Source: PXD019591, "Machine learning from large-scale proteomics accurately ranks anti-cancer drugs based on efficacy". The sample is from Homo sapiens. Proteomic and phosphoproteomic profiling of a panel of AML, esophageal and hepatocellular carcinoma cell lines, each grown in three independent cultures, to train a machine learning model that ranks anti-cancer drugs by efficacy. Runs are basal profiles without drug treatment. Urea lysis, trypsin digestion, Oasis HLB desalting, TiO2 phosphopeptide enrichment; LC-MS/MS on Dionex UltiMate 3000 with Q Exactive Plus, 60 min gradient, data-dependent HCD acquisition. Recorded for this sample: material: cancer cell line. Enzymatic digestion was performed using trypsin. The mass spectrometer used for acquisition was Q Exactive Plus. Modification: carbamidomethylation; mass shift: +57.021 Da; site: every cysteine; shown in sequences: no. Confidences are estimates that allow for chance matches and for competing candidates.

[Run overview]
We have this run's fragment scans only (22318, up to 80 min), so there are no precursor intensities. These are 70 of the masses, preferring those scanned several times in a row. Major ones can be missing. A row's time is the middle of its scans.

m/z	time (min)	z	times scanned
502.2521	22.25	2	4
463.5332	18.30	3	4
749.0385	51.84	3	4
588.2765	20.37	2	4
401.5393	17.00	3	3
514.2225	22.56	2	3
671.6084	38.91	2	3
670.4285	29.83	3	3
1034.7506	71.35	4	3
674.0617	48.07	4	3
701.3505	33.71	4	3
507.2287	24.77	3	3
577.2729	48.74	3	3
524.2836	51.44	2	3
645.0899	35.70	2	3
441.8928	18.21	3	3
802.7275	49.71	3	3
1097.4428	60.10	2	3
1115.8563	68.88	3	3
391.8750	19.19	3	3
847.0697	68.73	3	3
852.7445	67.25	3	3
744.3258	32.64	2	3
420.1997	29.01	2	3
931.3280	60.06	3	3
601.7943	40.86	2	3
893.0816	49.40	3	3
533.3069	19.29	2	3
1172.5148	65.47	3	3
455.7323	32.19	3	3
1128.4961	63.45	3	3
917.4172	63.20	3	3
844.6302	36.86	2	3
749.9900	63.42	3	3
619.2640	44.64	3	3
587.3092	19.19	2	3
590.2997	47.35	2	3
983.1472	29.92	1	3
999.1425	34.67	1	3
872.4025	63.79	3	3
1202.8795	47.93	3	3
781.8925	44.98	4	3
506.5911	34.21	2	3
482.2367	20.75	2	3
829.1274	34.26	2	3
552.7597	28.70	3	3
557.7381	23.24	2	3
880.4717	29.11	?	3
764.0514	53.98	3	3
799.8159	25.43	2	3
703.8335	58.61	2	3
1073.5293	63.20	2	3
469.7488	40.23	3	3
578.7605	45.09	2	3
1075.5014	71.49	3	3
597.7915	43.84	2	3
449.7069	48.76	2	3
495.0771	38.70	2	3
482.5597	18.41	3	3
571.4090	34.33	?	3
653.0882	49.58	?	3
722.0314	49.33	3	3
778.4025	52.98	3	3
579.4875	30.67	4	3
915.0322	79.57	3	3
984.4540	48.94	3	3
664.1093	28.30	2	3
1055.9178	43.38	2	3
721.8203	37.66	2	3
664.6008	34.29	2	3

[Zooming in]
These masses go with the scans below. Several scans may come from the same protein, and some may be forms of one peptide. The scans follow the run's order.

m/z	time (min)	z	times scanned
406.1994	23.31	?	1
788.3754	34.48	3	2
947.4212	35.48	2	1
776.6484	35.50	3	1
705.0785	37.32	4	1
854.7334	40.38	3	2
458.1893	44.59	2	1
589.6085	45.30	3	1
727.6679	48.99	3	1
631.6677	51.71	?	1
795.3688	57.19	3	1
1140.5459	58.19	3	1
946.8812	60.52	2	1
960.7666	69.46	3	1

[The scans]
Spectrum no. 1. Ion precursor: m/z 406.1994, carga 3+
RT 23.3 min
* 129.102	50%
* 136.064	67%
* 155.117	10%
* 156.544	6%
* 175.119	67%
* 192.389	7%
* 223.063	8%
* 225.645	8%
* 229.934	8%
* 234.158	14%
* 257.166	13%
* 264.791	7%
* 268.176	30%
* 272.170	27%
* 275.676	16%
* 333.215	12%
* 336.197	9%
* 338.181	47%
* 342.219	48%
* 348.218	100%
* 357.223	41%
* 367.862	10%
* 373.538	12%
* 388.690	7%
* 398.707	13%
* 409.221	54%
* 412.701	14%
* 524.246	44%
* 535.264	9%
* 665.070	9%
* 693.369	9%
Peak labels: 175.119 y1, 338.181 y2, 409.221 y3, 524.246 y4, 268.176 b2-17, 234.158 b4-98^2, 373.538 precursor-98^3
Peptide: KRLS[Phospho]QDAYR - near certain, 99%

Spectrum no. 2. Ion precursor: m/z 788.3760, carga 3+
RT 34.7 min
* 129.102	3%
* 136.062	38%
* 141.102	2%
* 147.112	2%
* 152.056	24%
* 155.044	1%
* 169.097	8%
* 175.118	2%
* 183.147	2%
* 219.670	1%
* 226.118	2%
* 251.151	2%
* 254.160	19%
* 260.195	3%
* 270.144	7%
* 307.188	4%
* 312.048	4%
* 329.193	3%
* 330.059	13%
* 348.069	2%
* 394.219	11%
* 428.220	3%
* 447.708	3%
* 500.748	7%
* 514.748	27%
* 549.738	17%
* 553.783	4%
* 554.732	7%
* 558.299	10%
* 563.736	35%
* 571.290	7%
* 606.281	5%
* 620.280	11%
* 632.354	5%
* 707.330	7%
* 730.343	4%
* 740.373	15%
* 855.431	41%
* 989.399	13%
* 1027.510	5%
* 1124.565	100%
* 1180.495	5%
Peak labels: 175.118 y1, 558.299 y5, 855.431 y8, 428.220 y8^2, 1027.510 y10, 1124.565 y11, 254.160 b2, 989.399 b9, 563.736 b10^2, 620.280 b11^2, 740.373 y7-18, 553.783 y11-18^2, 307.188 b3-18, 394.219 b4-98, 514.748 b10-98^2, 554.732 b10-18^2, 571.290 b11-98^2, 141.102 int. PA-28, 169.097 int. PA, 251.151 int. HL, 270.144 int. PAT
Peptide: RPAS[Phospho]PSSPEHLPATPAESPAQR - toss-up, 60%; RPASPSS[Phospho]PEHLPATPAESPAQR - long shot, 20%; RPASPS[Phospho]SPEHLPATPAESPAQR - long shot, 10%
These differ only in where the modification sits.

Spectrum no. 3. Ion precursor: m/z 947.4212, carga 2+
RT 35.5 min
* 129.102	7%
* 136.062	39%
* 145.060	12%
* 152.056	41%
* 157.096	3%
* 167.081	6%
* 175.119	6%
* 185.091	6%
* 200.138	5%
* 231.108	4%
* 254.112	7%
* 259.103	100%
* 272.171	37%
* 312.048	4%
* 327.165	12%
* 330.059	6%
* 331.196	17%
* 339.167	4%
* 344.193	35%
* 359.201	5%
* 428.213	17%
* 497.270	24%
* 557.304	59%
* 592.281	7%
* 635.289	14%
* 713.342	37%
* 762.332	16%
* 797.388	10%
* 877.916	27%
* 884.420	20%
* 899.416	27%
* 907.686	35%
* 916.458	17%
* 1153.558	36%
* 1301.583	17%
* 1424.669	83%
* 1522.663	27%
Peak labels: 175.119 y1, 272.171 y2, 359.201 y3, 557.304 y5, 1522.663 y16, 145.060 b2, 259.103 b3, 797.388 y9-98, 884.420 y10-98, 1153.558 y13-98, 1424.669 y16-98, 231.108 a3, 157.096 int. PS-28, 167.081 int. PS-18, 185.091 int. PS
Peptide: SGNIPSSPTASGGGS[Phospho]PTSPR - likely, 80%; SGNIPSSPTAS[Phospho]GGGSPTSPR - long shot, 5%
These differ only in where the modification sits.

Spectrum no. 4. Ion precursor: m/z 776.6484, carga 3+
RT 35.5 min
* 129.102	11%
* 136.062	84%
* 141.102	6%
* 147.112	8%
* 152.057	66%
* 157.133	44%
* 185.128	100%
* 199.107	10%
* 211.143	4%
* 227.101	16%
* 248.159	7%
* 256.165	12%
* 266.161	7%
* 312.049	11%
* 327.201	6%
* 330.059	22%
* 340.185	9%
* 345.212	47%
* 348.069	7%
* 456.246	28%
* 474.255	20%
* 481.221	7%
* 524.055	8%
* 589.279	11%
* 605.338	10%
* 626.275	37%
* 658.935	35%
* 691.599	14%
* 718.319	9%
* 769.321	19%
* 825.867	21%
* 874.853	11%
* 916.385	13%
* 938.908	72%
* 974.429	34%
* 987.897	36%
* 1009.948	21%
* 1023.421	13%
Peak labels: 147.112 y1, 248.159 y2, 345.212 y3, 474.255 y4, 589.279 y5, 718.319 y6, 185.128 b2, 256.165 b3, 129.102 y1-18, 327.201 y3-18, 456.246 y4-18, 916.385 y8-98, 874.853 y15-98^2, 987.897 y17-98^2, 1023.421 y18-98^2, 157.133 a2, 199.107 int. PT, 227.101 int. PE, 266.161 int. HK, 340.185 int. PEL, 605.338 int. PELHK
Peptide: IAAPELHKGDS[Phospho]DS[Phospho]EEDEPTK - near certain, 99%

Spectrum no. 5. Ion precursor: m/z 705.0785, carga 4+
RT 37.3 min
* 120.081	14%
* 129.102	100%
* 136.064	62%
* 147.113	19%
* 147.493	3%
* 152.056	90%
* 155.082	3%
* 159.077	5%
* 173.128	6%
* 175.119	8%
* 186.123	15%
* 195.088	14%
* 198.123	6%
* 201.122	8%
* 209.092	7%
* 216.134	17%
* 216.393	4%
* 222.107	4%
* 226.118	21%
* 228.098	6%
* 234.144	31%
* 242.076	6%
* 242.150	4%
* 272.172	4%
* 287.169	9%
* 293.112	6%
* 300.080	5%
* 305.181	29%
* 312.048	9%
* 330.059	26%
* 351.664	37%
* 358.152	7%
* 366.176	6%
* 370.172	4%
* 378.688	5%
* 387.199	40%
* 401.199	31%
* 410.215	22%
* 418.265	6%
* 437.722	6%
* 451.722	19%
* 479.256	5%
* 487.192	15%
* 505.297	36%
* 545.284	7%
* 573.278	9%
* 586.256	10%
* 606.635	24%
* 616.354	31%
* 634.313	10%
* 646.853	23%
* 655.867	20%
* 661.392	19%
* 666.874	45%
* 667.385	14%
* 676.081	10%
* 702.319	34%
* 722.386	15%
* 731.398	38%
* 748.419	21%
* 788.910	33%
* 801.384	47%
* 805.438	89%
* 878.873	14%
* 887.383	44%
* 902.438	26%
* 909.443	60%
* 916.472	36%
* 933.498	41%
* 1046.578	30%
Peak labels: 147.113 y1, 234.144 y2, 305.181 y3, 418.265 y4, 505.297 y5, 661.392 y7, 748.419 y8, 805.438 y9, 933.498 y10, 1046.578 y11, 616.354 y13^2, 666.874 y14^2, 731.398 y15^2, 788.910 y16^2, 216.134 b2, 410.215 b4, 573.278 b5, 702.319 b6, 351.664 b6^2, 801.384 b7, 401.199 b7^2, 902.438 b8, 451.722 b8^2, 129.102 y1-18, 287.169 y3-18, 201.122 y4-17^2, 916.472 y10-17, 722.386 y15-18^2, 909.443 y19-98^2, 198.123 b2-18, 545.284 a5, 159.077 int. TG, 186.123 int. KG, 195.088 int. GH, 242.150 int. LQ, 293.112 int. YE, 358.152 int. GHY, 487.192 int. GHYE
Peptide: SKGHYEVTGS[Phospho]DDETGKLQGSGVSLASK - near certain, 99%

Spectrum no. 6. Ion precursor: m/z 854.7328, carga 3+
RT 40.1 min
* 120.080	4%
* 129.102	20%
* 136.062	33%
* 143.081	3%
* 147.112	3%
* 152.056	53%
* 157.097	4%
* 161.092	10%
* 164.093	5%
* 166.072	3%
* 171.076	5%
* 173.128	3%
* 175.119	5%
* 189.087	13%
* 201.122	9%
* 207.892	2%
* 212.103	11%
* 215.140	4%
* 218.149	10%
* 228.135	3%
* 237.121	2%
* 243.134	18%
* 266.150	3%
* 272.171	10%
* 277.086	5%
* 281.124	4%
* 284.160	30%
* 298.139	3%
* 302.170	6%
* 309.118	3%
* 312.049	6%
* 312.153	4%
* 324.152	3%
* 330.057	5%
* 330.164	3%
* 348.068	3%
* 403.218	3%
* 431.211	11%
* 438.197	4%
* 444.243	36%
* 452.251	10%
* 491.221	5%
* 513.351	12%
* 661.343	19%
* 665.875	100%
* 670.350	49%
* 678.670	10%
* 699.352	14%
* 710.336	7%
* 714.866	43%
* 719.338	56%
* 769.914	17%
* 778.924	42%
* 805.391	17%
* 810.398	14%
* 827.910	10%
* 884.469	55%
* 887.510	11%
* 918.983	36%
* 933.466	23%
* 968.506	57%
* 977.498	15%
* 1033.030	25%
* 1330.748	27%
Peak labels: 147.112 y1, 218.149 y2, 444.243 y4, 714.866 y12^2, 827.910 y14^2, 933.466 y16^2, 189.087 b2, 302.170 b3, 431.211 b4, 129.102 y1-18, 201.122 y2-17, 330.164 y3-17, 1330.748 y12-98, 665.875 y12-98^2, 778.924 y14-98^2, 884.469 y16-98^2, 171.076 b2-18, 284.160 b3-18, 810.398 b8-98, 161.092 a2, 403.218 a4, 212.103 int. PN, 215.140 int. LE-28, 243.134 int. LE, 298.139 int. PEA, 324.152 int. PEP, 438.197 int. PNPE, 452.251 int. PPEK
Peptide: TSLEVS[Phospho]PNPEPPEKPVRT[Phospho]PEAK - very likely, 90%

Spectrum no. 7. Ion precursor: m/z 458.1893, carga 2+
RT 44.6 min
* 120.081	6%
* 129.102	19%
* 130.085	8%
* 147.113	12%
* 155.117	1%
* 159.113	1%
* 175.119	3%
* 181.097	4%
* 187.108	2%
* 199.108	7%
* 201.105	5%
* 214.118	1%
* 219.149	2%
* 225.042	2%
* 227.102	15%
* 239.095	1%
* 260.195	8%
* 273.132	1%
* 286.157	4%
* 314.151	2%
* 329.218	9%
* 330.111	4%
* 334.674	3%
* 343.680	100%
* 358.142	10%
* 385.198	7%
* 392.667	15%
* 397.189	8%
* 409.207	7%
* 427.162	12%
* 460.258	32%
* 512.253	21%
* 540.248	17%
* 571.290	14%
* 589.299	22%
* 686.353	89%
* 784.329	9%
Peak labels: 147.113 y1, 260.195 y2, 784.329 y6, 392.667 y6^2, 358.142 b3, 129.102 y1-18, 130.085 y1-17, 329.218 y3-98, 460.258 y4-98, 589.299 y5-98, 686.353 y6-98, 343.680 y6-98^2, 201.105 a2, 199.108 int. PE-28, 227.102 int. PE
Peptide: MPEMS[Phospho]IK - near certain, 99%

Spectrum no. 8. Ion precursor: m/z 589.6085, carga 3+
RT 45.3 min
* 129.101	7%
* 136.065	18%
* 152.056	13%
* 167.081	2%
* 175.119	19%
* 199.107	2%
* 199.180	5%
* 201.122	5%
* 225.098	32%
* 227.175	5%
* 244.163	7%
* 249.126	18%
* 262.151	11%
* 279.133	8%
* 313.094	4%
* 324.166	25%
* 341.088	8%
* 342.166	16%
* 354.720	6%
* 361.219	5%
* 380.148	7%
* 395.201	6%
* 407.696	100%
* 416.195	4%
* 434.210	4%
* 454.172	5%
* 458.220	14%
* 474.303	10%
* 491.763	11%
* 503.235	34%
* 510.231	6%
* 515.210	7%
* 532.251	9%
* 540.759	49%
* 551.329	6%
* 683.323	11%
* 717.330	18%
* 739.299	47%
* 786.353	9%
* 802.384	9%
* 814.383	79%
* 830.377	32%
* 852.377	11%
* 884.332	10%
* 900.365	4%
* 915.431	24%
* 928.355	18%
Peak labels: 175.119 y1, 262.151 y2, 361.219 y3, 474.303 y4, 717.330 y5, 814.383 y6, 407.696 y6^2, 915.431 y7, 458.220 y7^2, 225.098 b2, 324.166 b3, 395.201 b4, 510.231 b5, 739.299 b7, 852.377 b8, 199.107 int. TP, 313.094 int. PY[Phospho]-28, 341.088 int. PY[Phospho], 454.172 int. PY[Phospho]L
Peptide: SHVADNDITPY[Phospho]LVSR - near certain, 99%

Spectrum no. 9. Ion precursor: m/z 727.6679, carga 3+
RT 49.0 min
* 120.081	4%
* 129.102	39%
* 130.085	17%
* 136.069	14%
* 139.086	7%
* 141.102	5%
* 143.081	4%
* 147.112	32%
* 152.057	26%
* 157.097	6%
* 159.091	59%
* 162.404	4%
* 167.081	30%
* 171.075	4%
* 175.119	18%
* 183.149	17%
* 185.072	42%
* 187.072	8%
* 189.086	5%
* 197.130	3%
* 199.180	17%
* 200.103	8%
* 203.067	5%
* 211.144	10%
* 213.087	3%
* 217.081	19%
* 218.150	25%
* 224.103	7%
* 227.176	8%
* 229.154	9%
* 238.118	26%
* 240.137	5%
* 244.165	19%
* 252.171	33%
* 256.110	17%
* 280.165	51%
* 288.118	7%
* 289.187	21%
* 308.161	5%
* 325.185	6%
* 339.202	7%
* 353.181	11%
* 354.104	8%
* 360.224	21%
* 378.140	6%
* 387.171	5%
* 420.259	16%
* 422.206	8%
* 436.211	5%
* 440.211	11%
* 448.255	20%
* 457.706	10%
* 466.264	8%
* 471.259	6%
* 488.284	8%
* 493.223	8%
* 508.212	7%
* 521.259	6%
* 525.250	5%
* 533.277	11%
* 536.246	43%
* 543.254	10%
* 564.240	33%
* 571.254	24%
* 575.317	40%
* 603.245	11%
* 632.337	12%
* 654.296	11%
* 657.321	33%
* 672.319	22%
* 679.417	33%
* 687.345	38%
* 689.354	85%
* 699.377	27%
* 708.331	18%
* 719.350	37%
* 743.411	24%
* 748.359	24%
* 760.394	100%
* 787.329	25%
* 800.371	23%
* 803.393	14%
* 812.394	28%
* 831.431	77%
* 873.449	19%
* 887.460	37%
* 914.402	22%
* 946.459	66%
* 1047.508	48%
Peak labels: 147.112 y1, 218.150 y2, 289.187 y3, 360.224 y4, 488.284 y5, 575.317 y6, 689.354 y7, 760.394 y8, 831.431 y9, 946.459 y10, 1047.508 y11, 354.104 b3, 564.240 b5, 129.102 y1-18, 130.085 y1-17, 471.259 y5-17, 708.331 y15-18^2, 800.371 y17-18^2, 353.181 b4-98, 466.264 b5-98, 914.402 b9-18, 536.246 a5, 288.118 int. TDA, 378.140 int. S[Phospho]PL, 387.171 int. PSAM, 440.211 int. PSPSA, 571.254 int. PSPSAM, 603.245 int. PSAMTD
Peptide: VSS[Phospho]PLPSPSAMTDAANSQAAAK - toss-up, 45%; VSSPLPSPS[Phospho]AMTDAANSQAAAK - long shot, 25%; VS[Phospho]SPLPSPSAMTDAANSQAAAK - long shot, 15%; VSSPLPS[Phospho]PSAMTDAANSQAAAK - long shot, 10%
These differ only in where the modification sits.

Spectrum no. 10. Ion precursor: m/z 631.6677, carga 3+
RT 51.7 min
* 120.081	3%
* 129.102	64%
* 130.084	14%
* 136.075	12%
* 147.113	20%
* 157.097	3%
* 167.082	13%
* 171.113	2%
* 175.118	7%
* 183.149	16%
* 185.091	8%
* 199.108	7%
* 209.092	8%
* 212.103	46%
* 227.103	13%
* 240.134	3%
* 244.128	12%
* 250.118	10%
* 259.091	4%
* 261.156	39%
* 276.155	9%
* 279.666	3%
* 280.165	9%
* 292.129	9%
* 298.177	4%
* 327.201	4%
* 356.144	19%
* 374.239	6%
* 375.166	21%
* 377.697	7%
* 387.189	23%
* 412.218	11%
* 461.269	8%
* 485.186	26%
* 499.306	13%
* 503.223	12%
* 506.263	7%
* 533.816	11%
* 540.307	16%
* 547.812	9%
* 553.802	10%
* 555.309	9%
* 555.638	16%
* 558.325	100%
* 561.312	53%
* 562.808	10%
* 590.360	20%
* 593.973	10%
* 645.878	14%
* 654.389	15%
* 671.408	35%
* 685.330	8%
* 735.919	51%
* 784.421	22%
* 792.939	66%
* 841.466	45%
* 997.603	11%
Peak labels: 147.113 y1, 261.156 y2, 374.239 y3, 461.269 y4, 558.325 y5, 279.666 y5^2, 671.408 y6, 997.603 y9, 499.306 y9^2, 593.973 y15^3, 129.102 y1-18, 130.084 y1-17, 244.128 y2-17, 327.201 y6-18^2, 533.816 y10-98^2, 590.360 y11-98^2, 735.919 y13-98^2, 792.939 y14-98^2, 841.466 y15-98^2, 562.808 b10-98^2, 183.149 a2, 157.097 int. PS-28, 167.082 int. PS-18, 171.113 int. PT-28, 185.091 int. PS, 199.108 int. PT, 212.103 int. PN, 280.165 int. LPS-18, 292.129 int. YQ, 298.177 int. LPS, 375.166 int. PNY, 412.218 int. PSIN, 503.223 int. PNYQ, 136.075 Y immonium
Peptide: IPNYQLS[Phospho]PTKLPSINK - near certain, 99%

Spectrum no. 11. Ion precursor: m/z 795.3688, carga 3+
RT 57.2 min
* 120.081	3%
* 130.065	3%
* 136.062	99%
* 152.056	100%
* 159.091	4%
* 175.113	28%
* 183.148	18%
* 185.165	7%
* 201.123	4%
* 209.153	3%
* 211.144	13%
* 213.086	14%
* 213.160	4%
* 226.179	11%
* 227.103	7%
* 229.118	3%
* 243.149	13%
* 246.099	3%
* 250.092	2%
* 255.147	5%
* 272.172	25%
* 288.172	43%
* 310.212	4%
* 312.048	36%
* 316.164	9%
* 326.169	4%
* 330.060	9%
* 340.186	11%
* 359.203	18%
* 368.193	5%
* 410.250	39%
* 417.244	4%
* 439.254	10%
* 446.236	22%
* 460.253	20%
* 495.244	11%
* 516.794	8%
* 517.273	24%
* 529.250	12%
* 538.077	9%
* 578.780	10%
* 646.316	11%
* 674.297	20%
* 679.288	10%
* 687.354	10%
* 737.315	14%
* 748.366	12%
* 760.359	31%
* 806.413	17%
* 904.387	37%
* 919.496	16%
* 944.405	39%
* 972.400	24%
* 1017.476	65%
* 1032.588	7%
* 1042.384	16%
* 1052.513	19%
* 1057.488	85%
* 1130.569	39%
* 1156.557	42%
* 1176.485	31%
Peak labels: 272.172 y2, 359.203 y3, 446.236 y4, 517.273 y5, 646.316 y6, 760.359 y7, 1042.384 y9, 904.387 b8, 1017.476 b9, 1130.569 b10, 255.147 y2-17, 944.405 y9-98, 1057.488 y10-98, 529.250 y10-98^2, 1156.557 y11-98, 578.780 y11-98^2, 410.250 b4-98, 674.297 b6-18, 806.413 b8-98, 919.496 b9-98, 460.253 b9-98^2, 1032.588 b10-98, 516.794 b10-98^2, 185.165 int. IV-28, 201.123 int. DI-28, 213.086 int. PD, 213.160 int. IV, 229.118 int. DI, 326.169 int. PDI, 439.254 int. PDII
Peptide: GRLT[Phospho]PSPDIIVLS[Phospho]DNEASSPR - very likely, 85%; GRLTPS[Phospho]PDIIVLS[Phospho]DNEASSPR - long shot, 10%
These differ only in where the modification sits.

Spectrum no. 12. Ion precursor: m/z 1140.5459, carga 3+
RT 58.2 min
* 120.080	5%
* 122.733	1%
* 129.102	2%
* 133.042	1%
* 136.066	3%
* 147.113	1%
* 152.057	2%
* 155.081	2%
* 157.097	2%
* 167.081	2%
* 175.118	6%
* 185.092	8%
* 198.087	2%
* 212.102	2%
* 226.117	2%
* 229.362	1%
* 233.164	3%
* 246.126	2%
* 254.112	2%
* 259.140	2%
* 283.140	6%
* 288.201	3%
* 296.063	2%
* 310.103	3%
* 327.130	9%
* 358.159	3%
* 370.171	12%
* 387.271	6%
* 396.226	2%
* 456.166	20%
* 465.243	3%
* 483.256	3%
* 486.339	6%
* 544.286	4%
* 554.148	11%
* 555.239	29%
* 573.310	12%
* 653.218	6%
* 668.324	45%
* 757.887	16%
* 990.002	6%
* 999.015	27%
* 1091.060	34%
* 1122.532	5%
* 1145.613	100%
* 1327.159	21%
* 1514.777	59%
Peak labels: 175.118 y1, 288.201 y2, 387.271 y3, 486.339 y4, 1145.613 y11, 573.310 y11^2, 1514.777 y15, 757.887 y15^2, 999.015 y21^2, 1091.060 y23^2, 296.063 b2, 554.148 b4, 653.218 b5, 990.002 y21-18^2, 198.087 b2-98, 327.130 b3-98, 555.239 b5-98, 668.324 b6-98, 155.081 int. PG, 157.097 int. PS-28, 167.081 int. PS-18, 185.092 int. PS, 212.102 int. PGG, 226.117 int. QP, 283.140 int. GQP, 358.159 int. EEV, 370.171 int. PSGQ, 396.226 int. PGGAL, 483.256 int. PGGALS
Peptide: S[Phospho]QEEVLPSSTTPSPGGALSPSGQPSSSATEVVLR - very likely, 90%

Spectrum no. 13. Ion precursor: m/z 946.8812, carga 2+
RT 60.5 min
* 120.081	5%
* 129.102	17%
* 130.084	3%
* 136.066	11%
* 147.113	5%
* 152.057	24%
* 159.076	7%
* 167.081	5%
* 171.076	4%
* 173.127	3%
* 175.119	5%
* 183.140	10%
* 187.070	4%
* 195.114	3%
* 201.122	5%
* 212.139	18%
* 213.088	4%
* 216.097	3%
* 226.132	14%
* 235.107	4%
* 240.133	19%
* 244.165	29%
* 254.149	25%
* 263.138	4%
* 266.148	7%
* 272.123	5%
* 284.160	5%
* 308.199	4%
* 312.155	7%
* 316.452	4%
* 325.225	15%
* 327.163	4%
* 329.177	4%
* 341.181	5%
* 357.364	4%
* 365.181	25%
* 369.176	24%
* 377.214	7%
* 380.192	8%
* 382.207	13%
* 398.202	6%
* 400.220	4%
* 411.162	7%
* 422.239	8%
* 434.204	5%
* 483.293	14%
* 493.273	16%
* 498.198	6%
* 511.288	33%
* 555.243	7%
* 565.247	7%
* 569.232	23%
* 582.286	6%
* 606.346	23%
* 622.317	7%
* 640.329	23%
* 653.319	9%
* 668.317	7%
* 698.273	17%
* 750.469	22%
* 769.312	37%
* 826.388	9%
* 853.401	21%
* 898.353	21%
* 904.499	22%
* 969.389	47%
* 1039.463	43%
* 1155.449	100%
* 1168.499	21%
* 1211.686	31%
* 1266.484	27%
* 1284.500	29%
Peak labels: 147.113 y1, 244.165 y2, 411.162 y3, 498.198 y4, 569.232 y5, 698.273 y6, 769.312 y7, 898.353 y8, 969.389 y9, 1155.449 y11, 1284.500 y12, 159.076 b2, 329.177 b4, 129.102 y1-18, 130.084 y1-17, 400.220 y4-98, 1266.484 y12-18, 254.149 b3-18, 398.202 b5-98, 511.288 b6-98, 640.329 b7-98, 826.388 b9-98, 173.127 int. SL-28, 187.070 int. EG, 201.122 int. SL, 272.123 int. AEA
Peptide: ASLGS[Phospho]LEGEAEAEASS[Phospho]PK - very likely, 95%

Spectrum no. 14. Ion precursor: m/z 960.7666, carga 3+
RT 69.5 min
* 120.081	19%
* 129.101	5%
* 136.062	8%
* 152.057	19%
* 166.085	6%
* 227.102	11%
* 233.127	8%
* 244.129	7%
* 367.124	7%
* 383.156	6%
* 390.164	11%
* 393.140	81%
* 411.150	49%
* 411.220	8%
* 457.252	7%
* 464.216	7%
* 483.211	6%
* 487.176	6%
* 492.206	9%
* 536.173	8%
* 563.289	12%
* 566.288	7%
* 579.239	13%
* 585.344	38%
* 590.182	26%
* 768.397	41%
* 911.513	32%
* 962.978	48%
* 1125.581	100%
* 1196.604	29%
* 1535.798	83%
Peak labels: 457.252 y4, 585.344 y5, 1125.581 y10, 563.289 y10^2, 1196.604 y11, 1535.798 y14, 768.397 y14^2, 962.978 y17^2, 411.150 b4-98, 590.182 b5-18, 227.102 int. EP, 244.129 int. DK, 390.164 int. PYE, 411.220 int. PELA, 120.081 F immonium
Peptide: [Gln->pyro-Glu]-QES[Phospho]TVSFNPYEPELAPWAADKGPQR - toss-up, 60%; [Gln->pyro-Glu]-QEST[Phospho]VSFNPYEPELAPWAADKGPQR - long shot, 25%
These differ only in where the modification sits.

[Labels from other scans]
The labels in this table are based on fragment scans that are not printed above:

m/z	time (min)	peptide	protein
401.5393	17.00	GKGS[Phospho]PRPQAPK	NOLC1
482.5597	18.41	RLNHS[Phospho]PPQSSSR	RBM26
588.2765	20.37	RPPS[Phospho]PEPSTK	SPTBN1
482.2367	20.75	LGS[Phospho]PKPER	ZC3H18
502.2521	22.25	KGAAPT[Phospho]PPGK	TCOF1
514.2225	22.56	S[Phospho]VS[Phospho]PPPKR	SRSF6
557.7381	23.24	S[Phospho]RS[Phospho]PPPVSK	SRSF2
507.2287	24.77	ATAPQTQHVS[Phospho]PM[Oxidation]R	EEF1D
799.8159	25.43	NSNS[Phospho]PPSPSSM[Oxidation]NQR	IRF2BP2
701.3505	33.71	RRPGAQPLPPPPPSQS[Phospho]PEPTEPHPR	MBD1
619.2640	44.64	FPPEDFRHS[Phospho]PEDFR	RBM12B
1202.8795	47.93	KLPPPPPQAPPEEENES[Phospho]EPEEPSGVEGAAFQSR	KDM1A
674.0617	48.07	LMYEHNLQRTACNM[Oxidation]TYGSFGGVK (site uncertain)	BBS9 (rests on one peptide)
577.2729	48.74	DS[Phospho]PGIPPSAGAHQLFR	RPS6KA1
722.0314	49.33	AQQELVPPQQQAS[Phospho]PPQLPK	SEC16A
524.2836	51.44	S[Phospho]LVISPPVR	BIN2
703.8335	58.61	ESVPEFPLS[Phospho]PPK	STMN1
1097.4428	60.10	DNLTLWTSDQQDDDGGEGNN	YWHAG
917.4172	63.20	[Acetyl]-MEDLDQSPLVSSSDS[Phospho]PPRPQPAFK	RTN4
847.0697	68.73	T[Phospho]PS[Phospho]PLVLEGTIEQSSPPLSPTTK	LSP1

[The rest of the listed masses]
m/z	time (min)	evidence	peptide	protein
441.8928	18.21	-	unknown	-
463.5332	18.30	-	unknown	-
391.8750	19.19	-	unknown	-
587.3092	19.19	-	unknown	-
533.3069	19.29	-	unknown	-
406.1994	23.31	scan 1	KRLS[Phospho]QDAYR	NCF1B (or a close relative)
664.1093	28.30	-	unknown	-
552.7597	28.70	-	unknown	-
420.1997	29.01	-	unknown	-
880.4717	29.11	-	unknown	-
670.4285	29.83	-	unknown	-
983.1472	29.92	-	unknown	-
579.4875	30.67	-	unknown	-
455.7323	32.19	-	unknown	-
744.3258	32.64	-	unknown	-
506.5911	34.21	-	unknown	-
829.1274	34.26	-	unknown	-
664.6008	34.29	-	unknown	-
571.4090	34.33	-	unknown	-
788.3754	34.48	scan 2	RPAS[Phospho]PSSPEHLPATPAESPAQR (site uncertain)	SUDS3
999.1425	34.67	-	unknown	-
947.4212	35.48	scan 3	SGNIPSSPTASGGGS[Phospho]PTSPR (site uncertain)	BIN2
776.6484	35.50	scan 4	IAAPELHKGDS[Phospho]DS[Phospho]EEDEPTK	PRCC
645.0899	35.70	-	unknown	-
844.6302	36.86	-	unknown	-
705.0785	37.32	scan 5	SKGHYEVTGS[Phospho]DDETGKLQGSGVSLASK	AHNAK
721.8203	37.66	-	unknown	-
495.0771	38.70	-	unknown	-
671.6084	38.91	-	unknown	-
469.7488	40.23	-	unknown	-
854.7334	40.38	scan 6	TSLEVS[Phospho]PNPEPPEKPVRT[Phospho]PEAK	BIN2
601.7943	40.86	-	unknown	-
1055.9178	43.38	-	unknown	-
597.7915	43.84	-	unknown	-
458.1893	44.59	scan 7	MPEMS[Phospho]IK	AHNAK
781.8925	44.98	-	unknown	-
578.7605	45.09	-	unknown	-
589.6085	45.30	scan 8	SHVADNDITPY[Phospho]LVSR	PRP4K
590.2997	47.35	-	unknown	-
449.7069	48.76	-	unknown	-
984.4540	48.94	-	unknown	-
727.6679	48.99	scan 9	VSS[Phospho]PLPSPSAMTDAANSQAAAK (site uncertain)	GATAD2B
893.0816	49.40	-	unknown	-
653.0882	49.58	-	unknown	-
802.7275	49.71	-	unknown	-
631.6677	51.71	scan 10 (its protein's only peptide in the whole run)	IPNYQLS[Phospho]PTKLPSINK	NBN (rests on one peptide)
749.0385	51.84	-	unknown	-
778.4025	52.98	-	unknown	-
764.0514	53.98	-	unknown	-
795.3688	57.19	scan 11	GRLT[Phospho]PSPDIIVLS[Phospho]DNEASSPR (site uncertain)	GATAD2B
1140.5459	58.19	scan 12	S[Phospho]QEEVLPSSTTPSPGGALSPSGQPSSSATEVVLR	BIN2
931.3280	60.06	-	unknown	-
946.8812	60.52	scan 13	ASLGS[Phospho]LEGEAEAEASS[Phospho]PK	AHNAK
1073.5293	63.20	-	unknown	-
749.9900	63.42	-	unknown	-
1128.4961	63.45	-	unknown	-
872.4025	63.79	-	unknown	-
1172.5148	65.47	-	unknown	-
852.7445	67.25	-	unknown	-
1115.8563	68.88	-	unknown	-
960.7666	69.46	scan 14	[Gln->pyro-Glu]-QES[Phospho]TVSFNPYEPELAPWAADKGPQR (site uncertain)	SYK
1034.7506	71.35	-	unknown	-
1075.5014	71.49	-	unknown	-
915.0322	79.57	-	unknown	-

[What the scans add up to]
- Scans 3, 6 and 12: 3 peptides of Bridging integrator 2 (BIN2, Q9UBW5). These scans cover residues 357-390, 430-449 and 461-482 of its 565 residues.
- Scans 5, 7 and 13: 3 peptides of Neuroblast differentiation-associated protein AHNAK (AHNAK, Q09666). These scans cover residues 1441-1447, 5748-5765 and 5832-5858 of its 5890 residues.
- Scans 9 and 11: 2 peptides of Transcriptional repressor p66-beta (GATAD2B, Q8WXI9). These scans cover residues 117-137 and 332-353 of its 593 residues.